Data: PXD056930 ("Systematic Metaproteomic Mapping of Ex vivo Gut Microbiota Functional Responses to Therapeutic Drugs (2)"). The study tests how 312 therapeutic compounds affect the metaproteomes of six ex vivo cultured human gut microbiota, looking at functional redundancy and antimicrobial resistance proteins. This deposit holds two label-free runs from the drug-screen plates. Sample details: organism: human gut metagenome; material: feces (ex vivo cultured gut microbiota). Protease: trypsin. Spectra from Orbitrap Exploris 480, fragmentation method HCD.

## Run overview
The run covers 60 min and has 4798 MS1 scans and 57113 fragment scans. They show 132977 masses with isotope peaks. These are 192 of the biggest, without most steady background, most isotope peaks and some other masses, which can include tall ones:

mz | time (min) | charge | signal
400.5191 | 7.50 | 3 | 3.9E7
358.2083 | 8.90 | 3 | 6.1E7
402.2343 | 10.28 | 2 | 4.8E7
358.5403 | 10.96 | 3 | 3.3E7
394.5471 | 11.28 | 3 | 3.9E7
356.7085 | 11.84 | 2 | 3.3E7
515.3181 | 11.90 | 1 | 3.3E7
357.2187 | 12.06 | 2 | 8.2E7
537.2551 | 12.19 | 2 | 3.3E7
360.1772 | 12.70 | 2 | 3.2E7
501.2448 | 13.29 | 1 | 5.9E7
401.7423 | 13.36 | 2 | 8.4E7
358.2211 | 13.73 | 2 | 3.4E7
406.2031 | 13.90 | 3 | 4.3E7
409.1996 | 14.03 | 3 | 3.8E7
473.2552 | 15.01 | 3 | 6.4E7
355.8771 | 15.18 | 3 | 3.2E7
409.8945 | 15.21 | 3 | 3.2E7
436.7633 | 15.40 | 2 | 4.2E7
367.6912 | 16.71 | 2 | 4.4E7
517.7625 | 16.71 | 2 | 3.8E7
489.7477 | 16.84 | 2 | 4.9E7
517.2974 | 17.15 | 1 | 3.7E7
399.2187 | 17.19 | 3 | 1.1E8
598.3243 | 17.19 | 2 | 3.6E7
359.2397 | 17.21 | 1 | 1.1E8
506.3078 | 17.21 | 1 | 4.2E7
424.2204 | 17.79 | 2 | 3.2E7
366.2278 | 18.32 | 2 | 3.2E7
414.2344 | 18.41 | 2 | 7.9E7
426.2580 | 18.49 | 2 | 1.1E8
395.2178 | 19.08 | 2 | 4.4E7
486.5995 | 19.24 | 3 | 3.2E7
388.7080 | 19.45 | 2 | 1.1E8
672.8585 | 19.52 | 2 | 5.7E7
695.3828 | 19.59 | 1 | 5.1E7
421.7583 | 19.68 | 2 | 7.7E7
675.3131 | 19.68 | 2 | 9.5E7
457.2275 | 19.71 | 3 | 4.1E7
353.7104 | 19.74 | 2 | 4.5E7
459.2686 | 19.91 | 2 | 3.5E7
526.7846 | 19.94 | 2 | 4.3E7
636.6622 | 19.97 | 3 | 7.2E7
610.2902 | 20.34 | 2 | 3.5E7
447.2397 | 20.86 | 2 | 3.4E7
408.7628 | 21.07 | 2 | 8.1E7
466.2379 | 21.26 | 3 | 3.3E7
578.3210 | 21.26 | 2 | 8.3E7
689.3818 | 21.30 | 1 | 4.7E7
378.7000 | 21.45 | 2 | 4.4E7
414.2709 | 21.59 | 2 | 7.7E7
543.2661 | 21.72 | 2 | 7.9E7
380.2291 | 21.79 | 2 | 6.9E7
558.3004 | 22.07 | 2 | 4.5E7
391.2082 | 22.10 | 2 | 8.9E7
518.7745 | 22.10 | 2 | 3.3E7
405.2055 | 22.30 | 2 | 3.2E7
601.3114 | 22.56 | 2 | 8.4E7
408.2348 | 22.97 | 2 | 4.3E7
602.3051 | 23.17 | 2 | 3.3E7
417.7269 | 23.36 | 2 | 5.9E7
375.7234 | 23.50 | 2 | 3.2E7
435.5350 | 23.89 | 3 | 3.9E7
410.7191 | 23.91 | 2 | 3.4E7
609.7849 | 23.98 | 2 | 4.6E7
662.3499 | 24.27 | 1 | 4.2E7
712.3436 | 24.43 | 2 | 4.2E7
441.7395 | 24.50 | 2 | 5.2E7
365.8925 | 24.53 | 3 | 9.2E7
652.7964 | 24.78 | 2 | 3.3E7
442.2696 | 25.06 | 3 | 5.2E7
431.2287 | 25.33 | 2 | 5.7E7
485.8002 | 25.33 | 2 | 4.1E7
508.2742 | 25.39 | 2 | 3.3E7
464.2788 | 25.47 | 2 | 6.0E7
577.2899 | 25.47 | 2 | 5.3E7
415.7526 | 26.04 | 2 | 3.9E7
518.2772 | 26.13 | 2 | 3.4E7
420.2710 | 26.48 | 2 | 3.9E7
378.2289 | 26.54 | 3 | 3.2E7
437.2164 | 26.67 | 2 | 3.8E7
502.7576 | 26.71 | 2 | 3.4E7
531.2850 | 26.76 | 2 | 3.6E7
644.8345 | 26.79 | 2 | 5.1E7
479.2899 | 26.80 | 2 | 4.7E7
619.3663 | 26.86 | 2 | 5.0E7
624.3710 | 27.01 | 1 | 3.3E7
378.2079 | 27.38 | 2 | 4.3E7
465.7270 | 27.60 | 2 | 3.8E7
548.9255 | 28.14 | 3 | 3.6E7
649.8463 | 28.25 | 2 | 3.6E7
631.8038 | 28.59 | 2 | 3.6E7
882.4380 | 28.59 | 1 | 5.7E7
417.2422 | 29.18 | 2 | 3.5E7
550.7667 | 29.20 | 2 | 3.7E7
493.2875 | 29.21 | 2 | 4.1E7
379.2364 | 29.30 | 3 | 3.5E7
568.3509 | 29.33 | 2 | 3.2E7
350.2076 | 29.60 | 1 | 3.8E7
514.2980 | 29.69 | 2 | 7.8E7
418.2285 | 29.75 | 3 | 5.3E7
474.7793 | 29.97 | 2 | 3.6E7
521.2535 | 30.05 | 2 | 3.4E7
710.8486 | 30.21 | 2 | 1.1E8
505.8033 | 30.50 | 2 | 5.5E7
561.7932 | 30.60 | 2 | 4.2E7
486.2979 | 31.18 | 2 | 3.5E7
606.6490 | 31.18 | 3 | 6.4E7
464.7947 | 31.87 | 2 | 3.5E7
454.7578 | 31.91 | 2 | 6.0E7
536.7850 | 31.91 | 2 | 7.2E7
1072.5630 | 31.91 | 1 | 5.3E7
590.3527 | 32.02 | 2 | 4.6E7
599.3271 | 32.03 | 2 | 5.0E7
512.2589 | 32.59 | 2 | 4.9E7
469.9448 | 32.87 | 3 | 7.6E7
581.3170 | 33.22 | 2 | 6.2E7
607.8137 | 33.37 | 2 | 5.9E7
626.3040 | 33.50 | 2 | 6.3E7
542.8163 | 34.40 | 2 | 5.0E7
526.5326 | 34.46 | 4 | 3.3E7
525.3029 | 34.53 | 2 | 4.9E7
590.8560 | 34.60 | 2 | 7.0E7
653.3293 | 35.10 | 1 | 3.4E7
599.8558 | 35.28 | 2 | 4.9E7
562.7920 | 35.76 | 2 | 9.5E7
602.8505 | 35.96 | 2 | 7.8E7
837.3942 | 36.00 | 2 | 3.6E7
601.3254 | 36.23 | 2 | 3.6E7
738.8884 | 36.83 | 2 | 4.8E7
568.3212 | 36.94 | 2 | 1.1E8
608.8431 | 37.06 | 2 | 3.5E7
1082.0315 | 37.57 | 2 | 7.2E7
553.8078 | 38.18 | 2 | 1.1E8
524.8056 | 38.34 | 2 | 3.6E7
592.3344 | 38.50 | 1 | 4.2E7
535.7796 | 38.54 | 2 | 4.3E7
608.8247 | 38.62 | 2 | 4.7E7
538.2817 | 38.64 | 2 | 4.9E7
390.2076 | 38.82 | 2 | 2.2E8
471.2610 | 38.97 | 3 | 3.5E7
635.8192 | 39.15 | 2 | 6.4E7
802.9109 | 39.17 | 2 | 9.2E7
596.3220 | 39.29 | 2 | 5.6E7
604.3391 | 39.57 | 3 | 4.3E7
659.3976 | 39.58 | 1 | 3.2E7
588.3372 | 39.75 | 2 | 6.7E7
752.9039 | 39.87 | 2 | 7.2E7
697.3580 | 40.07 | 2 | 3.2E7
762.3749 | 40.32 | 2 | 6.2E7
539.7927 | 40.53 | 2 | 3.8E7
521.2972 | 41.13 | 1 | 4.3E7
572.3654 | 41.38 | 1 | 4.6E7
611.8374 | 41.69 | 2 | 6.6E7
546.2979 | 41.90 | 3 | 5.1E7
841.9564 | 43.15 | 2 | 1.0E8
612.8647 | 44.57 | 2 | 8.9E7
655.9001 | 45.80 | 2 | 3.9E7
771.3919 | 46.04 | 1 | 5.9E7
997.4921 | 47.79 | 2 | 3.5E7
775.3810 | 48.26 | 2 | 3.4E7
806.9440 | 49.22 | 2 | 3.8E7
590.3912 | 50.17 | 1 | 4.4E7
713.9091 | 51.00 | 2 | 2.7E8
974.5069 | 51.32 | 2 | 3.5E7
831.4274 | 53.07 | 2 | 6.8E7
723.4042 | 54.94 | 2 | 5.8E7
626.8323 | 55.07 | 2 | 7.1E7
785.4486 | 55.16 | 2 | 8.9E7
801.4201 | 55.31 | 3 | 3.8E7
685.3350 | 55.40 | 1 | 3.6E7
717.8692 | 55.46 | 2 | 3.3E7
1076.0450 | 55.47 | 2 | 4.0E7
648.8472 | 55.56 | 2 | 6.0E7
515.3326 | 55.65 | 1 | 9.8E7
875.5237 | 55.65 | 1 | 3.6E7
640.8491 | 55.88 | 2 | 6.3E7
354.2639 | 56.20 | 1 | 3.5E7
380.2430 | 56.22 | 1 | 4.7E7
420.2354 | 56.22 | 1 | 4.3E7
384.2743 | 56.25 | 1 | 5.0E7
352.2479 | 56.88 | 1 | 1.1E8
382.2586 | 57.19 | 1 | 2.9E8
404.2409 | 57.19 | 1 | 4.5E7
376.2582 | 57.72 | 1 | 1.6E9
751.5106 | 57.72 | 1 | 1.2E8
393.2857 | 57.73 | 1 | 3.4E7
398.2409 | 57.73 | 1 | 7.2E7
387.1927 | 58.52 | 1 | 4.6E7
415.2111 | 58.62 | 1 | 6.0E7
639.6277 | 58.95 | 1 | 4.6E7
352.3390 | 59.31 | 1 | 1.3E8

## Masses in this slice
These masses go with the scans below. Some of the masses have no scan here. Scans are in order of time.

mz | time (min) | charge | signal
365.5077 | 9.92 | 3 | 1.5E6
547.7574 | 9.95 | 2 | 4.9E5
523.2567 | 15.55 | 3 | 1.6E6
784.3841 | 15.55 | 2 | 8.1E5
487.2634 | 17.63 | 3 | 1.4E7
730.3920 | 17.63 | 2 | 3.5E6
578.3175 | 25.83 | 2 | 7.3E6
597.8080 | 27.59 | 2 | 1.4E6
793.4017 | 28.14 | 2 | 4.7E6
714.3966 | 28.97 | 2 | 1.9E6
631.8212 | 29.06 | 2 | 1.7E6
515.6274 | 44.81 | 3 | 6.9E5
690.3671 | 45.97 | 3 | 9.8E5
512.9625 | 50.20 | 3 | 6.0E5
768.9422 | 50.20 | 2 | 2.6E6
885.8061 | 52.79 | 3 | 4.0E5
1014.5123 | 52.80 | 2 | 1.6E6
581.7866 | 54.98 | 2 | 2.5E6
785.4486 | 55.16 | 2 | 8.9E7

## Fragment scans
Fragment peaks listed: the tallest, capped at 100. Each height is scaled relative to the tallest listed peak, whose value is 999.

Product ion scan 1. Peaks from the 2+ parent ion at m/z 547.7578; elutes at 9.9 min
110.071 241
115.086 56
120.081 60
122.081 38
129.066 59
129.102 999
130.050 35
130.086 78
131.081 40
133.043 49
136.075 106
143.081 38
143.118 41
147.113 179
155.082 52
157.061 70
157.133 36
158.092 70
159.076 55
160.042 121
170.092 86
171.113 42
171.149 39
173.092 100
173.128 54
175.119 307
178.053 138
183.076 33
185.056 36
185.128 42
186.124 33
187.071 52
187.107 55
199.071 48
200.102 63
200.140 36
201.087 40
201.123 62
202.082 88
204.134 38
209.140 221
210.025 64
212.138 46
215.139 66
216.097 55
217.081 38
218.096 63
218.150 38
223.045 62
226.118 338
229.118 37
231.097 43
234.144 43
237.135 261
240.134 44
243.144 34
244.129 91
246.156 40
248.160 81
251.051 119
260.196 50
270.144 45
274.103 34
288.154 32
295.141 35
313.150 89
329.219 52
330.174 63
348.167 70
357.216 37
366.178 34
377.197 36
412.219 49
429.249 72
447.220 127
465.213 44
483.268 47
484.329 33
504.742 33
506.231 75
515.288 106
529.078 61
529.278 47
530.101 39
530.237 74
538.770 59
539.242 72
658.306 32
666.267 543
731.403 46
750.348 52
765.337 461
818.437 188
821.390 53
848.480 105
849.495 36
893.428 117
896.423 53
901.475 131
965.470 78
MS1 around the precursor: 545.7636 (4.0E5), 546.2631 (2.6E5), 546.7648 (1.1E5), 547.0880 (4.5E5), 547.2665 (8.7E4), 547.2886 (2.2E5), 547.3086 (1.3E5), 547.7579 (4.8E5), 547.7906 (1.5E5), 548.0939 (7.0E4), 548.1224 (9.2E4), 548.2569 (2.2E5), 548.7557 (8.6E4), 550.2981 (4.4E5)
Fragment assignments: 175.12 is y1 +R, 246.16 is y2 +A, 377.20 is y3 +M, 666.27 is y5 +C(+57.02)E, 765.34 is y6 +V, 893.43 is y7 +K, 447.22 is y7(2+), 202.08 is b2 +SN, 330.17 is b3 +K, 429.25 is b4 +V, 295.14 is b5(2+) +C(+57.02), 158.09 is y1-NH3, 185.06 is b2-NH3, 313.15 is b3-NH3, 412.22 is b4-NH3, 539.24 is precursor-NH3(2+), 133.04 is C(cam) immonium
Peptide: SNKVC(+57.02)EMAR
Est. probability: 99%
Next best: none

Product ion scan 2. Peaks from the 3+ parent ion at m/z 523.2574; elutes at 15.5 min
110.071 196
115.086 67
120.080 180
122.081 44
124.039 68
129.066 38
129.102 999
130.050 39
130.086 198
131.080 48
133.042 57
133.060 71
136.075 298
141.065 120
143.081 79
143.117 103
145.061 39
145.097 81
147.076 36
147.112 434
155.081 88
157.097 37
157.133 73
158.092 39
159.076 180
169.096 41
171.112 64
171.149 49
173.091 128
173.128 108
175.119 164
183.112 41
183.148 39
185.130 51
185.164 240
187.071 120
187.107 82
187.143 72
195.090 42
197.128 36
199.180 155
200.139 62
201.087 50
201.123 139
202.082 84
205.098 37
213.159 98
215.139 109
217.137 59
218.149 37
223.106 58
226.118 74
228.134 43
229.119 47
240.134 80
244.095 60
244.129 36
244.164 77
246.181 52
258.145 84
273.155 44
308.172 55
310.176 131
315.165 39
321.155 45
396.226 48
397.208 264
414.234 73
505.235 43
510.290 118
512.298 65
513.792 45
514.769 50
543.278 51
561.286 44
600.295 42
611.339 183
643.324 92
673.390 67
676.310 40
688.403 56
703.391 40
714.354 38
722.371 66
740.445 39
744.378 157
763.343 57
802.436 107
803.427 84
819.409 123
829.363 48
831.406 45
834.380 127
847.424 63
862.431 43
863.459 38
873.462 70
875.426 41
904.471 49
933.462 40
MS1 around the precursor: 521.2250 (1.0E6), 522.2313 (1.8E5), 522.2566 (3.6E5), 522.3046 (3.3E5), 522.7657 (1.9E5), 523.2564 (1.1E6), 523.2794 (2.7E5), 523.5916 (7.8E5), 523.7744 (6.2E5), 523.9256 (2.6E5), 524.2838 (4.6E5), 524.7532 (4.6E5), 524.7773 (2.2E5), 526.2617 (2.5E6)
Fragment assignments: 147.11 is y1 +K, 310.18 is y2 +Y, 397.21 is y3 +S, 510.29 is y4 +I, 611.34 is y5 +T, 187.07 is b2 +GE, 315.17 is b3 +K, 414.23 is b4 +V, 543.28 is b5 +E, 600.30 is b6 +G, 829.36 is b8 +ND, 129.10 is y1-H2O, 130.09 is y1-NH3, 147.08 is y2-NH3(2+), 722.37 is y6-NH3, 396.23 is b4-H2O, 159.08 is a2, 136.08 is Y immonium
Peptide: GEKVEGNDQTISYK
Est. probability: 99%
Next best: none

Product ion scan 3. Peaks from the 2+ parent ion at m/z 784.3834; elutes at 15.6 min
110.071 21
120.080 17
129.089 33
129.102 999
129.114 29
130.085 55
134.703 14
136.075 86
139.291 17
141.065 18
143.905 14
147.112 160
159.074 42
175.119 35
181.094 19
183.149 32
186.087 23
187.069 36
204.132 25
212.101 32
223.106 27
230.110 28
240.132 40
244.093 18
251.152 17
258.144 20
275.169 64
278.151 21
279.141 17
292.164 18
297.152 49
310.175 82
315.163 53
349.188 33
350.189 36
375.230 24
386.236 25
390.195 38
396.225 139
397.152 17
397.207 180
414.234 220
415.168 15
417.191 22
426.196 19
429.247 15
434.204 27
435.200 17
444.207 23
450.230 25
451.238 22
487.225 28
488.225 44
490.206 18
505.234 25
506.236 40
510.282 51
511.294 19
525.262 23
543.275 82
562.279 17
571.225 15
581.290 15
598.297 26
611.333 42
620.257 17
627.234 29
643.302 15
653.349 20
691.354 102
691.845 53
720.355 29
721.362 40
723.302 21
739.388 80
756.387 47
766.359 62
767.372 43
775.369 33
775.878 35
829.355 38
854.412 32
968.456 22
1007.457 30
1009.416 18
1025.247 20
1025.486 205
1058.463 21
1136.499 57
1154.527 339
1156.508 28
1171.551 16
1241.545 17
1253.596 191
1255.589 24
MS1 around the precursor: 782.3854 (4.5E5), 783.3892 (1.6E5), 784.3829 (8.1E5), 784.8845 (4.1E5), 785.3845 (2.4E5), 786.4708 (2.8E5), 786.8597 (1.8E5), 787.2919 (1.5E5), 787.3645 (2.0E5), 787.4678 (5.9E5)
The same neutral mass as scan 2, in a different charge state and at about the same time. The peaks in common include that scan's b4, b5, b8, y1, y2, y3, y4 and y5.
Fragment assignments: 147.11 is y1 +K, 310.18 is y2 +Y, 397.21 is y3 +S, 510.28 is y4 +I, 611.33 is y5 +T, 739.39 is y6 +Q, 854.41 is y7 +D, 968.46 is y8 +N, 1025.49 is y9 +G, 1154.53 is y10 +E, 1253.60 is y11 +V, 691.35 is y12(2+) +K, 187.07 is b2 +GE, 315.16 is b3 +K, 414.23 is b4 +V, 543.28 is b5 +E, 829.36 is b8 +GND, 1058.46 is b10 +QT, 1171.55 is b11 +I, 129.10 is y1-H2O, 130.09 is y1-NH3, 292.16 is y2-H2O, 1007.46 is y9-H2O, 1136.50 is y10-H2O, 297.15 is b3-H2O, 396.23 is b4-H2O, 525.26 is b5-H2O, 1241.55 is b12-NH3, 159.07 is a2, 386.24 is a4, 775.37 is precursor-H2O(2+), 775.88 is precursor-NH3(2+), 212.10 is internal-QT-H2O, 230.11 is internal-QT, 240.13 is internal-EK-H2O, 244.09 is internal-DQ, 258.14 is internal-EK, 136.08 is Y immonium
Peptide: GEKVEGNDQTISYK
Est. probability: 99%
Next best: none

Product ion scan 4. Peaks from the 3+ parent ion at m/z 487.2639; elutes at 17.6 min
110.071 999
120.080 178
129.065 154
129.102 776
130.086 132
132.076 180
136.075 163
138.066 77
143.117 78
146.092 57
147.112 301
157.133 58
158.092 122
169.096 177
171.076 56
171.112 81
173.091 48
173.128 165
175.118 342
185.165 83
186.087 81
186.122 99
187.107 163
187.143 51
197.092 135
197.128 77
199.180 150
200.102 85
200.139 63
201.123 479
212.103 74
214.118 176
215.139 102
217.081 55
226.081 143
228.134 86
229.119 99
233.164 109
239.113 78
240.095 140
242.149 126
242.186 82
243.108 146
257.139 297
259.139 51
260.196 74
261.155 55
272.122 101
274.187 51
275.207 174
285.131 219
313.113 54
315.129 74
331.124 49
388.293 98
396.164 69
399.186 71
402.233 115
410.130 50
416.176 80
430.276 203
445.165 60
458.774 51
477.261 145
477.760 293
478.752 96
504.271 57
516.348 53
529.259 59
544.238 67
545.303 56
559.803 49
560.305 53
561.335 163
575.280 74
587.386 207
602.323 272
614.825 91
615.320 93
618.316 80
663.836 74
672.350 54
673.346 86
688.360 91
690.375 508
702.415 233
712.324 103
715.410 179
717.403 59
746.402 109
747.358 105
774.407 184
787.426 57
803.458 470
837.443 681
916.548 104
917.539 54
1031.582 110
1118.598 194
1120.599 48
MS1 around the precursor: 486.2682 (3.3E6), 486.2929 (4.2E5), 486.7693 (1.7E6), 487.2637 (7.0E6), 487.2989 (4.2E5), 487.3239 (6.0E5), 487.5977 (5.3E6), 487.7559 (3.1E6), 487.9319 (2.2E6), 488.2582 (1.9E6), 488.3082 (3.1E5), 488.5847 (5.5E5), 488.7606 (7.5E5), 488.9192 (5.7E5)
Fragment assignments: 147.11 is y1 +K, 275.21 is y2 +K, 388.29 is y3 +I, 516.35 is y4 +Q, 587.39 is y5 +A, 702.42 is y6 +D, 803.46 is y7 +T, 402.23 is y7(2+), 916.55 is y8 +I, 458.77 is y8(2+), 1031.58 is y9 +D, 1118.60 is y10 +S, 559.80 is y10(2+), 214.12 is b2 +VN, 544.24 is b5 +QSD, 129.10 is y1-H2O, 130.09 is y1-NH3, 614.83 is y11-H2O(2+), 615.32 is y11-NH3(2+), 672.35 is y12-NH3(2+), 197.09 is b2-NH3, 186.12 is a2, 313.11 is internal-QSD-H2O, 315.13 is internal-DAQ, 331.12 is internal-QSD, 416.18 is internal-TDAQ, 445.17 is internal-NQSD, 560.31 is y10(2+) iso1
Peptide: VNQSDITDAQIKK
Est. probability: 99%
Next best: none

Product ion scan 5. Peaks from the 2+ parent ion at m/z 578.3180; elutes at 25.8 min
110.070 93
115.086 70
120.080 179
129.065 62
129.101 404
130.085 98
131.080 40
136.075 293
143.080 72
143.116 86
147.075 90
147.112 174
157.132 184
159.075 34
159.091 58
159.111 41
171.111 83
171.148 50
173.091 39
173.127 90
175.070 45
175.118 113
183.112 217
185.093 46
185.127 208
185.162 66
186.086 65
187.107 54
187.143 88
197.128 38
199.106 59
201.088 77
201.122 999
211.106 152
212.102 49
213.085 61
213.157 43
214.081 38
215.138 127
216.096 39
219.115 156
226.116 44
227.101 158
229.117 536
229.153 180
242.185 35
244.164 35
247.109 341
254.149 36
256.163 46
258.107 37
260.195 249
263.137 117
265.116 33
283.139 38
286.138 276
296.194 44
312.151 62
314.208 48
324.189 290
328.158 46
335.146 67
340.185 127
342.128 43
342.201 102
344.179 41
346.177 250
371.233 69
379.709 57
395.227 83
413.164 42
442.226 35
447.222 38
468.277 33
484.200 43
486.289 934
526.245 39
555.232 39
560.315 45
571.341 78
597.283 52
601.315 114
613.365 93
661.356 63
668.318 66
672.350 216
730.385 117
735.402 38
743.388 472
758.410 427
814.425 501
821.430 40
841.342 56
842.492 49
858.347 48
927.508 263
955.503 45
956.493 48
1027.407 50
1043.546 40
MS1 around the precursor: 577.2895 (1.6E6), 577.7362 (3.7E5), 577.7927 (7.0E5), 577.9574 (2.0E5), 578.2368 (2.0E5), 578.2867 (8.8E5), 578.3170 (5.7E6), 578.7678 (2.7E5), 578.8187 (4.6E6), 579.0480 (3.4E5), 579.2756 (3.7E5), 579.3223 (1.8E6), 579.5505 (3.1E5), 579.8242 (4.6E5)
Fragment assignments: 147.11 is y1 +K, 260.20 is y2 +L, 486.29 is y4 +PE, 601.32 is y5 +D, 672.35 is y6 +A, 743.39 is y7 +A, 814.43 is y8 +A, 927.51 is y9 +L, 229.12 is b2 +EV, 342.20 is b3 +L, 129.10 is y1-H2O, 130.09 is y1-NH3, 242.19 is y2-H2O, 468.28 is y4-H2O, 211.11 is b2-H2O, 324.19 is b3-H2O, 395.23 is b4-H2O, 201.12 is a2, 314.21 is a3, 115.09 is internal-AA-CO, 143.08 is internal-AA, 157.13 is internal-LA-CO, 185.13 is internal-LA, 185.16 is internal-VL-CO, 199.11 is internal-PE-CO, 213.09 is internal-DP, 213.16 is internal-VL, 227.10 is internal-PE, 256.16 is internal-LAA, 258.11 is internal-AAD, 340.19 is internal-PEL, 342.13 is internal-DPE, 413.16 is internal-ADPE
Peptide: EVLAAADPELK
Est. probability: 99%
Next best: none

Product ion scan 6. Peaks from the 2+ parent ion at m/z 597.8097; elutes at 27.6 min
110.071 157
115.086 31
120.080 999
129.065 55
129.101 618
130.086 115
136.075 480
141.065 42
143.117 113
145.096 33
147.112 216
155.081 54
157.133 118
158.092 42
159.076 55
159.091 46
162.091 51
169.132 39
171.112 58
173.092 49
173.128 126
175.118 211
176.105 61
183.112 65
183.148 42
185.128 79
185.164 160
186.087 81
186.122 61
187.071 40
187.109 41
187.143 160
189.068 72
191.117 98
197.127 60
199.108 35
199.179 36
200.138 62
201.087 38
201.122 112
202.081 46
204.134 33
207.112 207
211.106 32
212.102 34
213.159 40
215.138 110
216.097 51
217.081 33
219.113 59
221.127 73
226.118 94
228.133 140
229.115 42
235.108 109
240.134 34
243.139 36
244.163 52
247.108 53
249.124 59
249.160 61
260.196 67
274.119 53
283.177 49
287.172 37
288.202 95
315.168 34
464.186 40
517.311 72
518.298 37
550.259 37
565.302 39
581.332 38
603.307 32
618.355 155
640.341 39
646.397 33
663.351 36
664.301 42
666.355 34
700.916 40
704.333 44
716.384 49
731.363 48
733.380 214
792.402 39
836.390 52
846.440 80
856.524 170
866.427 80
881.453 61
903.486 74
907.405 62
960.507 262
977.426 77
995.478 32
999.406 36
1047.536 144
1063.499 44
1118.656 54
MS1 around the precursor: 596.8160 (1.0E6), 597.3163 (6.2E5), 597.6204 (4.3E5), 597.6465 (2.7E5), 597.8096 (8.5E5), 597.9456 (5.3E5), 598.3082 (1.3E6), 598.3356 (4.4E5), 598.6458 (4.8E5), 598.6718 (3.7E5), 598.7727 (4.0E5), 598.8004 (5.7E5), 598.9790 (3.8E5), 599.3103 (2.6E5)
Fragment assignments: 175.12 is y1 +R, 288.20 is y2 +L, 517.31 is y5 +SAA, 618.36 is y6 +T, 733.38 is y7 +D, 903.49 is y9 +GL, 960.51 is y10 +G, 1047.54 is y11 +S, 235.11 is b2 +FS, 907.41 is b10, 158.09 is y1-NH3, 274.12 is b3-H2O, 207.11 is a2, 202.08 is internal-SGG, 228.13 is internal-GGL, 315.17 is internal-SGGL, 120.08 is F immonium
Peptide: FSGGLDTSAALR
Est. probability: 99%
Next best: none

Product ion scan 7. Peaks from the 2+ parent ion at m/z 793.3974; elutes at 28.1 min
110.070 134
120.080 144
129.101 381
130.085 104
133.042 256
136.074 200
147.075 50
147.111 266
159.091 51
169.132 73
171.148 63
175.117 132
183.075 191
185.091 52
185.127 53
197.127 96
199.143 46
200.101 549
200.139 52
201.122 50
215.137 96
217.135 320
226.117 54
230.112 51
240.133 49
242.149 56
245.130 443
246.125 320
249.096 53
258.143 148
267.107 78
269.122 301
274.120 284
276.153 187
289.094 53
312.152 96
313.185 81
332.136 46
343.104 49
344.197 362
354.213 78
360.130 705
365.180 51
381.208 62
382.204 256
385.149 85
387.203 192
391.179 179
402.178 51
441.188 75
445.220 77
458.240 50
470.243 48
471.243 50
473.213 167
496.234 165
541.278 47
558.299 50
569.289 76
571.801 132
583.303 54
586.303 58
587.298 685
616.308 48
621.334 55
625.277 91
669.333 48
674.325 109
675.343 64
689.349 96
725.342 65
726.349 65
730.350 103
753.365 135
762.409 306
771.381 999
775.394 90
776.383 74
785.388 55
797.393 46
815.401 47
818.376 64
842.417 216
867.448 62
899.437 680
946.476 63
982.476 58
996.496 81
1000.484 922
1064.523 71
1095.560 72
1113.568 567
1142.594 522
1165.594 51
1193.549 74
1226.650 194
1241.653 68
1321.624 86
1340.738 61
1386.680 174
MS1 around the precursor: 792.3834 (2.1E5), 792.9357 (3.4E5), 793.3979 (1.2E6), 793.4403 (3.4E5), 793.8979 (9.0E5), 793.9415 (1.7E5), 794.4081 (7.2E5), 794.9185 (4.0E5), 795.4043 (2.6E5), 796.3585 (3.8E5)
Fragment assignments: -
Peptide: no confident match

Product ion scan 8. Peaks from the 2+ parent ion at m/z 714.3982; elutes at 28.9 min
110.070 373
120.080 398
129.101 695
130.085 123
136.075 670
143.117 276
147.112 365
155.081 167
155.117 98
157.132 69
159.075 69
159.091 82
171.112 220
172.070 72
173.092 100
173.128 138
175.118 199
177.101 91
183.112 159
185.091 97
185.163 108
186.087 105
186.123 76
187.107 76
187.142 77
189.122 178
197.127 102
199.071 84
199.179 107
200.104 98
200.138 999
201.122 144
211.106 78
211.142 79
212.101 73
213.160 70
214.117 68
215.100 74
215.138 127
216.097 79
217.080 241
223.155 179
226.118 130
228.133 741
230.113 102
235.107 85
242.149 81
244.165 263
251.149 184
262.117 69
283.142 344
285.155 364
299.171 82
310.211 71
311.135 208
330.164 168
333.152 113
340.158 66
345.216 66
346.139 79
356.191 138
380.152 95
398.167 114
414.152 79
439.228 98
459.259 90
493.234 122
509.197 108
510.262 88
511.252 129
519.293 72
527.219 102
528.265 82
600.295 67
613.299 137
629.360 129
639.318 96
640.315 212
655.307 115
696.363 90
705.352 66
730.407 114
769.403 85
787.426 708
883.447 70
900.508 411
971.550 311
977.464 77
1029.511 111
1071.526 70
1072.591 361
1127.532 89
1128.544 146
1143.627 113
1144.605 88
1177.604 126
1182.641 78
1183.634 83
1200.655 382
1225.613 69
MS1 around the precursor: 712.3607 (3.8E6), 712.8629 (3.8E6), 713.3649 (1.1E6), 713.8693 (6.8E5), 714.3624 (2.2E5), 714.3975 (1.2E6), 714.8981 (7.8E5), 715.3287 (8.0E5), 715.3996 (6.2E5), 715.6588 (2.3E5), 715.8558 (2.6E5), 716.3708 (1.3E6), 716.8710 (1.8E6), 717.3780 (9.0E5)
Fragment assignments: 147.11 is y1 +K, 244.17 is y2 +P, 345.22 is y3 +T, 459.26 is y4 +N, 629.36 is y6 +GL, 730.41 is y7 +T, 787.43 is y8 +G, 900.51 is y9 +I, 971.55 is y10 +A, 1072.59 is y11 +T, 1143.63 is y12 +A, 1200.66 is y13 +G, 228.13 is b2 +NL, 285.16 is b3 +G, 356.19 is b4 +A, 129.10 is y1-H2O, 130.09 is y1-NH3, 1182.64 is y13-H2O, 1183.63 is y13-NH3, 211.11 is b2-NH3, 439.23 is b5-H2O, 510.26 is b6-H2O, 511.25 is b6-NH3, 200.14 is a2, 212.10 is internal-GAT-H2O, 216.10 is internal-GTG, 230.11 is internal-GAT, 242.15 is internal-LGA
Peptide: NLGATAIGTGLNTPK
Est. probability: 99%
Next best: none

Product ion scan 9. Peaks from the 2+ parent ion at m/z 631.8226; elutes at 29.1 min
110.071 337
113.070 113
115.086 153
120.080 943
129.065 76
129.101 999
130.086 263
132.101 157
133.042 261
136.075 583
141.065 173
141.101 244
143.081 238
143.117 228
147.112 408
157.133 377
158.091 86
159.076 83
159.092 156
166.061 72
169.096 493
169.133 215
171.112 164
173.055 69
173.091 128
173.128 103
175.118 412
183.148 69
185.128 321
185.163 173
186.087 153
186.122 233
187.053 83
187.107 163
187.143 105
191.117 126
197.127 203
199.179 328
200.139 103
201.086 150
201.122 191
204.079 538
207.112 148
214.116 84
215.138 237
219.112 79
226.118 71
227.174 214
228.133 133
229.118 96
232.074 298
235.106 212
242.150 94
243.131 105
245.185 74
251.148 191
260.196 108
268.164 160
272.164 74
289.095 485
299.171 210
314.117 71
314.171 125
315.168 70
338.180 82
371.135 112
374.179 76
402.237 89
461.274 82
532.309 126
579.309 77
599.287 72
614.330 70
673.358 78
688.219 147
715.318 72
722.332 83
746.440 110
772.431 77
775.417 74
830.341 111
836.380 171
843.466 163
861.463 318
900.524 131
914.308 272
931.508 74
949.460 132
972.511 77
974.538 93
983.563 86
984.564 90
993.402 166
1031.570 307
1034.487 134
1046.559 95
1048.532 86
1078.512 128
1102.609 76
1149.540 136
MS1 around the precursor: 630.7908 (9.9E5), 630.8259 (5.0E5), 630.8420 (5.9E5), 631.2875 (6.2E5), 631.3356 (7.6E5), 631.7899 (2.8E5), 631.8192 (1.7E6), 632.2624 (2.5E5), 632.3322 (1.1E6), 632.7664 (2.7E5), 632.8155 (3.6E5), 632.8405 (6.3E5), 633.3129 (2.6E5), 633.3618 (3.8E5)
Fragment assignments: 147.11 is y1 +K, 461.27 is y4 +NTV, 532.31 is y5 +A, 746.44 is y7 +TL, 861.46 is y8 +D, 974.54 is y9 +I, 1031.57 is y10 +G, 1102.61 is y11 +A, 232.07 is b2 +C(+57.02)A, 289.10 is b3 +G, 129.10 is y1-H2O, 130.09 is y1-NH3, 843.47 is y8-H2O, 133.04 is a1, 204.08 is a2
Peptide: C(+57.02)AGIDTLANTVK
Est. probability: 99%
Next best: none

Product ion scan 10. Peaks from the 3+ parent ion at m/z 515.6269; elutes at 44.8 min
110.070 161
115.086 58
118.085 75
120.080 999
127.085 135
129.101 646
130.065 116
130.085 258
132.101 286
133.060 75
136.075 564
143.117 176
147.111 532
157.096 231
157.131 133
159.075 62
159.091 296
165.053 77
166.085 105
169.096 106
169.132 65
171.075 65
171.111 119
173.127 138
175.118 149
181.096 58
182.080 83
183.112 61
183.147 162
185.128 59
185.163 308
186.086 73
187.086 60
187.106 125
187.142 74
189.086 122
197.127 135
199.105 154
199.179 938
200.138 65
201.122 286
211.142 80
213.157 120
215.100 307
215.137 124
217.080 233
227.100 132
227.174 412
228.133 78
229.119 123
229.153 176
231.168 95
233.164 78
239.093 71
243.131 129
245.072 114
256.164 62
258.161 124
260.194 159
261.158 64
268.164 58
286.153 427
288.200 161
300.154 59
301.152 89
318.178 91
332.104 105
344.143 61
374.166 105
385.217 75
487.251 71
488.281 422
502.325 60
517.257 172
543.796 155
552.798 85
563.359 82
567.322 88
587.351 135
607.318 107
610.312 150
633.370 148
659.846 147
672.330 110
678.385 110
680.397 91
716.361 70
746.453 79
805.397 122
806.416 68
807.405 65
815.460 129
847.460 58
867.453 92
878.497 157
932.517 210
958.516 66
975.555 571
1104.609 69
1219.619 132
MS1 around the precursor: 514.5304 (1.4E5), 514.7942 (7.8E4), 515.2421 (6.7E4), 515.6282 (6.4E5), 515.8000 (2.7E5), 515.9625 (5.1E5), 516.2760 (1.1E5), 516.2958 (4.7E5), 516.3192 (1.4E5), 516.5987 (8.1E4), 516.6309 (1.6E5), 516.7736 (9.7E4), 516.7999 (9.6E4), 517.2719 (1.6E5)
Fragment assignments: 147.11 is y1 +K, 260.19 is y2 +L, 563.36 is y4 +RF, 678.39 is y5 +D, 878.50 is y7 +SI, 975.56 is y8 +P, 488.28 is y8(2+), 1104.61 is y9 +E, 552.80 is y9(2+), 1219.62 is y10 +D, 610.31 is y10(2+), 659.85 is y11(2+) +V, 227.17 is b2 +LL, 129.10 is y1-H2O, 130.09 is y1-NH3, 958.52 is y8-NH3, 543.80 is y9-H2O(2+), 199.18 is a2, 344.14 is internal-VDE, 385.22 is internal-IDR, 716.36 is internal-PSIDRF, 120.08 is F immonium
Peptide: LLVDEPSIDRFLK
Est. probability: 99%
Next best: none

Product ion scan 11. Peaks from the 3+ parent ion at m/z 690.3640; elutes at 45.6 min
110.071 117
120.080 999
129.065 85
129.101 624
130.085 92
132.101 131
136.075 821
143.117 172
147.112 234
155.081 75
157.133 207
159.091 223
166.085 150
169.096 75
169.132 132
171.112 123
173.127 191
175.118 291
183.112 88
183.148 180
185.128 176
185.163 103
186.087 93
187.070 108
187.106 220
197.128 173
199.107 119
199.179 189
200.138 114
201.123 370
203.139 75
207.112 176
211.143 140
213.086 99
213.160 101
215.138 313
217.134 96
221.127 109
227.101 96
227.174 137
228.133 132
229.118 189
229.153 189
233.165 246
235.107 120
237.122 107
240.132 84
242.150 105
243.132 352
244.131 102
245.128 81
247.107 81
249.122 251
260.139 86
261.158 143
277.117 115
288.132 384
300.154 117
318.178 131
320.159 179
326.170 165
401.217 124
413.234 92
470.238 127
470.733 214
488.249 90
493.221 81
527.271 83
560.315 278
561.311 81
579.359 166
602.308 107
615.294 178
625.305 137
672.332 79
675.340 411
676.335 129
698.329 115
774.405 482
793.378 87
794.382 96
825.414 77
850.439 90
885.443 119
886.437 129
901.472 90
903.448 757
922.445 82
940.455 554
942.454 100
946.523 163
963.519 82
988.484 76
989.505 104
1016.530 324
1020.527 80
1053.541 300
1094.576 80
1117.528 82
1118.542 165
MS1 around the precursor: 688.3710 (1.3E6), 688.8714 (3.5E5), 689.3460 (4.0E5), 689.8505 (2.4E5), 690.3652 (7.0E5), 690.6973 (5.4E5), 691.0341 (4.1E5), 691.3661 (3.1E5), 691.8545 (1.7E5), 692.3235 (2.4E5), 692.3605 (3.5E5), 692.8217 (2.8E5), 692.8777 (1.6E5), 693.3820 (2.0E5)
Fragment assignments: 175.12 is y1 +R, 560.32 is y5, 675.34 is y6 +D, 774.41 is y7 +V, 903.45 is y8 +E, 1016.53 is y9 +L, 243.13 is b2 +LE, 615.29 is b5 +KED, 940.46 is b8 +PID, 470.73 is b8(2+), 1053.54 is b9 +I, 527.27 is b9(2+), 885.44 is y8-H2O, 922.45 is b8-H2O, 215.14 is a2, 326.17 is internal-DPI
Peptide: LEKEDPIDILEVDNTAVR
Est. probability: 70%
Next best: LEKEDPLDILEVDNTAVR (prob. 25%)

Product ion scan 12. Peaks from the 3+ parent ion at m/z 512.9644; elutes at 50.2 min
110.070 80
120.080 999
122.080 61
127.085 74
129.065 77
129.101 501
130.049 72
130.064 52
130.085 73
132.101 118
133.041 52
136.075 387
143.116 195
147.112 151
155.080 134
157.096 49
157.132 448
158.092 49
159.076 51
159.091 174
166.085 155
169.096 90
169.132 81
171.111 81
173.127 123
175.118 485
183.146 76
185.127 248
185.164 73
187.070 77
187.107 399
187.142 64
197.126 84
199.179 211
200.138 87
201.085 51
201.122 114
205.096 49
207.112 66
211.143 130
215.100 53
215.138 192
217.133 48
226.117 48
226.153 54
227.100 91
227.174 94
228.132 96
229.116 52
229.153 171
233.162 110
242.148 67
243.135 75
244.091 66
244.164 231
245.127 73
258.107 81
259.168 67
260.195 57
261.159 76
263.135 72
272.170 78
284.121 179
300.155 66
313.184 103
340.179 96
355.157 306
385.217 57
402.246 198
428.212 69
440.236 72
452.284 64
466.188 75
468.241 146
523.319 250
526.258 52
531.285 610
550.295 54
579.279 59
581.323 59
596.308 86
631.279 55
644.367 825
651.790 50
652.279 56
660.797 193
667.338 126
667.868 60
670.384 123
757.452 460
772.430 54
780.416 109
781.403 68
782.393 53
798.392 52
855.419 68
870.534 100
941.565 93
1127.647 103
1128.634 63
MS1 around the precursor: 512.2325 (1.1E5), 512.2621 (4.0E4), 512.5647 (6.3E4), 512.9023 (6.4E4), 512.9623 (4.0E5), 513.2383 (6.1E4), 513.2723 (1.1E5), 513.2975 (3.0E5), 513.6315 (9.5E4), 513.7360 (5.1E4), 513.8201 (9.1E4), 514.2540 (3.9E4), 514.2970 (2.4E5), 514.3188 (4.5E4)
Fragment assignments: 175.12 is y1 +R, 402.25 is y3 +NL, 531.29 is y4 +E, 644.37 is y5 +L, 757.45 is y6 +L, 870.53 is y7 +L, 941.57 is y8 +A, 1127.65 is y10 +GE, 185.13 is b2 +AL, 313.18 is b3 +Q, 596.31 is b6 +PGE, 667.34 is b7 +A, 780.42 is b8 +L, 158.09 is y1-NH3, 385.22 is y3-NH3, 667.87 is y12-H2O(2+), 579.28 is b6-NH3, 157.13 is a2, 258.11 is internal-GEA, 284.12 is internal-PGE, 355.16 is internal-PGEA, 468.24 is internal-PGEAL, 581.32 is internal-PGEALL
Peptide: ALQPGEALLLENLR
Est. probability: 99%
Next best: none

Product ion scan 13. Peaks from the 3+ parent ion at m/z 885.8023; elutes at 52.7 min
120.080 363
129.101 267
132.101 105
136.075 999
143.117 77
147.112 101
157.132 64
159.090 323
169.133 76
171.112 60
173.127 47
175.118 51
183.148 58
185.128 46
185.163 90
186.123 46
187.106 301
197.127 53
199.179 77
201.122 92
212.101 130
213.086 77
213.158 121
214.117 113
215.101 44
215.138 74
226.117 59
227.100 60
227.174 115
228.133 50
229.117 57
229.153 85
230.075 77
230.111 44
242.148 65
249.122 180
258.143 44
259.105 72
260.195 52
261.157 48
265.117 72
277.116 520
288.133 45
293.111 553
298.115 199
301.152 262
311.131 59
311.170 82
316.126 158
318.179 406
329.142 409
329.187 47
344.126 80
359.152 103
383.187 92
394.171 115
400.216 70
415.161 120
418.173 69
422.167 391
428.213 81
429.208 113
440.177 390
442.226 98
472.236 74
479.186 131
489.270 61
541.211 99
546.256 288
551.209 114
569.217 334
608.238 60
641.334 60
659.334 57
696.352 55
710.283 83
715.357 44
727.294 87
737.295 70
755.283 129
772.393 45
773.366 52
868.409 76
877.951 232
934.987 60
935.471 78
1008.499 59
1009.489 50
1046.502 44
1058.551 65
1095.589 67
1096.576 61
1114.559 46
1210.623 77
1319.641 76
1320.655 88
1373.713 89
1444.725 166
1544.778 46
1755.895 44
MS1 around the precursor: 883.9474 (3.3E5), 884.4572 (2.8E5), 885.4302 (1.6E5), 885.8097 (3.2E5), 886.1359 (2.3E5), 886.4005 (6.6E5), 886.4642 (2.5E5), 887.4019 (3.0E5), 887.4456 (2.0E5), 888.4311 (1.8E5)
Fragment assignments: 147.11 is y1 +K, 260.20 is y2 +L, 1095.59 is y11, 1210.62 is y12 +D, 1373.71 is y13 +Y, 1444.73 is y14 +A, 772.39 is y15(2+) +V, 877.95 is y17(2+) +PN, 934.99 is y18(2+) +N, 1008.50 is y19(2+) +F, 214.12 is b2 +VN, 329.14 is b3 +D, 428.21 is b4 +V, 129.10 is y1-H2O, 311.13 is b3-H2O, 186.12 is a2, 301.15 is a3, 400.22 is a4, 258.14 is internal-LGS, 311.17 is internal-PNV, 442.23 is internal-NDVL, 120.08 is F immonium, 136.08 is Y immonium
Peptide: VNDVLVFNPNVAYDGHAAELGSLLK
Est. probability: 90%
Next best: none

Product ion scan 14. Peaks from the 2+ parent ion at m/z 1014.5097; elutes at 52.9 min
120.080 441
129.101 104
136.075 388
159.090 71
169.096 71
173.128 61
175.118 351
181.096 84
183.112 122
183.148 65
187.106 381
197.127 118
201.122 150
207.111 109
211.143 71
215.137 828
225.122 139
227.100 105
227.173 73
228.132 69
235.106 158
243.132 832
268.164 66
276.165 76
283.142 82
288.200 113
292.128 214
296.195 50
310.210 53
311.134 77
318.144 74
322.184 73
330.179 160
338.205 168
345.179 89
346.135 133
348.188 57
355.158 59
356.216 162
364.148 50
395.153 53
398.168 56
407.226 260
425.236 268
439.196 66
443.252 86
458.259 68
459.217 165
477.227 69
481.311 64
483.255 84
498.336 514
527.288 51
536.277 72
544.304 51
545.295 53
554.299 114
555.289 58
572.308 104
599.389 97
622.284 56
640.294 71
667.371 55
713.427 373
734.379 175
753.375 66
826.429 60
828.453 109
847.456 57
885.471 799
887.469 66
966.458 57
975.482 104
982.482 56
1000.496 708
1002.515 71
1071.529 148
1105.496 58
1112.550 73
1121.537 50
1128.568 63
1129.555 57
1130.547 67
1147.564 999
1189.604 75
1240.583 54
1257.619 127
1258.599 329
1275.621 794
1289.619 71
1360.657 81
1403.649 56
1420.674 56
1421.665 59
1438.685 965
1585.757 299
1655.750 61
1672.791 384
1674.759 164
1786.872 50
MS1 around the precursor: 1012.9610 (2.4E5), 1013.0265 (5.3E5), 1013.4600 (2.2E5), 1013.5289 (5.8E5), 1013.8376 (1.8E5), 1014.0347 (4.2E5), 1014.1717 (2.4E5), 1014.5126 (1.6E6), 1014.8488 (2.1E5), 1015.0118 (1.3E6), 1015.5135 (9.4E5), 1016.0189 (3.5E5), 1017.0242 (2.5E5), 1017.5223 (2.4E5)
Fragment assignments: -
Peptide: no reliable match

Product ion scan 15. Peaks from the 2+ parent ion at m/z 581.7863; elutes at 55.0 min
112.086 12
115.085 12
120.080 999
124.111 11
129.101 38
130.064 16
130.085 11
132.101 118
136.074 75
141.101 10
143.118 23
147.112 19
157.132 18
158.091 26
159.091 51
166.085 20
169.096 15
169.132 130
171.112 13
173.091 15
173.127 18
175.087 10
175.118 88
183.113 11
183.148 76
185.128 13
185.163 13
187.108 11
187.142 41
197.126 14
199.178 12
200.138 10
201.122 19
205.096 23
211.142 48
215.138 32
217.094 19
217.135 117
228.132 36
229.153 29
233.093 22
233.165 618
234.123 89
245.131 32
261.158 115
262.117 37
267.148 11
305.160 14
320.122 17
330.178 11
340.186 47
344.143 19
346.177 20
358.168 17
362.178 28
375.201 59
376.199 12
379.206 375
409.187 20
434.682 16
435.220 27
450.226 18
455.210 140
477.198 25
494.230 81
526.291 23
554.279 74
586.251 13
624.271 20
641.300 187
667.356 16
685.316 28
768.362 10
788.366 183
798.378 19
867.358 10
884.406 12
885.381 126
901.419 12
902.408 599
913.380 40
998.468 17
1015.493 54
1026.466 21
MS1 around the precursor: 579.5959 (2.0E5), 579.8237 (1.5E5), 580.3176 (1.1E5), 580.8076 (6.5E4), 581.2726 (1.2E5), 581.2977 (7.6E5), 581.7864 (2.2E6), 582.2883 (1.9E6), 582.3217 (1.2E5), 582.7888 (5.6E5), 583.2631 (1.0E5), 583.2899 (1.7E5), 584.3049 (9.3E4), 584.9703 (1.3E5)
Fragment assignments: 175.12 is y1 +R, 379.21 is y3 +GF, 494.23 is y4 +D, 641.30 is y5 +F, 788.37 is y6 +F, 902.41 is y7 +N, 1015.49 is y8 +L, 261.16 is b2 +FL, 375.20 is b3 +N, 158.09 is y1-NH3, 305.16 is y2-NH3, 362.18 is y3-NH3, 624.27 is y5-NH3, 884.41 is y7-H2O, 885.38 is y7-NH3, 998.47 is y8-NH3, 233.17 is a2, 200.14 is internal-LN-CO, 205.10 is internal-GF, 228.13 is internal-LN, 234.12 is internal-NF-CO, 262.12 is internal-NF, 320.12 is internal-FDG, 409.19 is internal-NFF, 112.09 is R-NH3 immonium, 120.08 is F immonium
Peptide: FLNFFDGFR
Est. probability: 50%
Next best: FINFFDGFR (prob. 50%)

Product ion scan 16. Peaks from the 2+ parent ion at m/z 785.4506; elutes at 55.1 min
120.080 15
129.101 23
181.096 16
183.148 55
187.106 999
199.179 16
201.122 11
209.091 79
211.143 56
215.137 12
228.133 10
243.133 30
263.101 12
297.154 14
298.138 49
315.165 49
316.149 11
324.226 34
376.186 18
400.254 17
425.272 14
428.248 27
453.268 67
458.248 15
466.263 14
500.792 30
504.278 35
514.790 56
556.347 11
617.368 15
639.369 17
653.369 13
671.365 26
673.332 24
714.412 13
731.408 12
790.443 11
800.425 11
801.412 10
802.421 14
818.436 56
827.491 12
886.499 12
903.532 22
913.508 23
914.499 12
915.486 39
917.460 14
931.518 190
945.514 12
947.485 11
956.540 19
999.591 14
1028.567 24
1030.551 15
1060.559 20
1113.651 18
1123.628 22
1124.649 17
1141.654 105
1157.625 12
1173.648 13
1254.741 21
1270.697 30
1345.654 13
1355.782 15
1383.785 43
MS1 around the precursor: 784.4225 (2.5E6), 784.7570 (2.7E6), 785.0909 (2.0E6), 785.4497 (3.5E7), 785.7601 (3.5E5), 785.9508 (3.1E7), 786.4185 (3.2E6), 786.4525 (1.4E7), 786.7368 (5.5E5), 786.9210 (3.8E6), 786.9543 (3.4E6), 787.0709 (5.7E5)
Fragment assignments: 187.11 is y2 +PA, 316.15 is y3 +E, 639.37 is y6 +PIL, 201.12 is b2 +IS, 315.17 is b3 +N, 428.25 is b4 +L, 556.35 is b5 +K, 671.37 is b6 +D, 818.44 is b7 +F, 931.52 is b8 +L, 466.26 is b8(2+), 1028.57 is b9 +P, 514.79 is b9(2+), 1141.65 is b10 +I, 1254.74 is b11 +L, 1383.79 is b12 +E, 297.15 is b3-H2O, 298.14 is b3-NH3, 800.43 is b7-H2O, 801.41 is b7-NH3, 913.51 is b8-H2O, 914.50 is b8-NH3, 400.25 is a4, 790.44 is a7, 1355.78 is a12, 183.15 is internal-LP-CO, 211.14 is internal-LP, 215.14 is internal-LE-CO, 228.13 is internal-NL, 243.13 is internal-LE, 263.10 is internal-DF, 324.23 is internal-LPI, 376.19 is internal-DFL, 453.27 is internal-PILE, 504.28 is internal-LKDF, 120.08 is F immonium
Peptide: ISNLKDFLPILEPA
Est. probability: 99%
Next best: none

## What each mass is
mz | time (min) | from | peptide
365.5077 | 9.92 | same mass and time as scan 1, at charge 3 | SNKVC(+57.02)EMAR
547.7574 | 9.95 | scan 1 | SNKVC(+57.02)EMAR
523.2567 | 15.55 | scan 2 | GEKVEGNDQTISYK
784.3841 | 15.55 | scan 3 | GEKVEGNDQTISYK
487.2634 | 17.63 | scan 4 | VNQSDITDAQIKK
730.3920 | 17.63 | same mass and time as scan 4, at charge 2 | VNQSDITDAQIKK
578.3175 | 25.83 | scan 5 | EVLAAADPELK
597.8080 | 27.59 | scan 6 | FSGGLDTSAALR
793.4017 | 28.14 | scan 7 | unknown
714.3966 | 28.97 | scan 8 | NLGATAIGTGLNTPK
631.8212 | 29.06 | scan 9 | C(+57.02)AGIDTLANTVK
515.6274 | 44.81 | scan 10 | LLVDEPSIDRFLK
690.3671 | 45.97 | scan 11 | LEKEDPIDILEVDNTAVR (I or L uncertain)
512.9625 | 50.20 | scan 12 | ALQPGEALLLENLR
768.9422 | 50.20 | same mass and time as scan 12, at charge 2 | ALQPGEALLLENLR
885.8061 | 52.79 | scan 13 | VNDVLVFNPNVAYDGHAAELGSLLK
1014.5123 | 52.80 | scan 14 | unknown
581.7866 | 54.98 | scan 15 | FLNFFDGFR (I or L uncertain)
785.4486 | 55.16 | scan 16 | ISNLKDFLPILEPA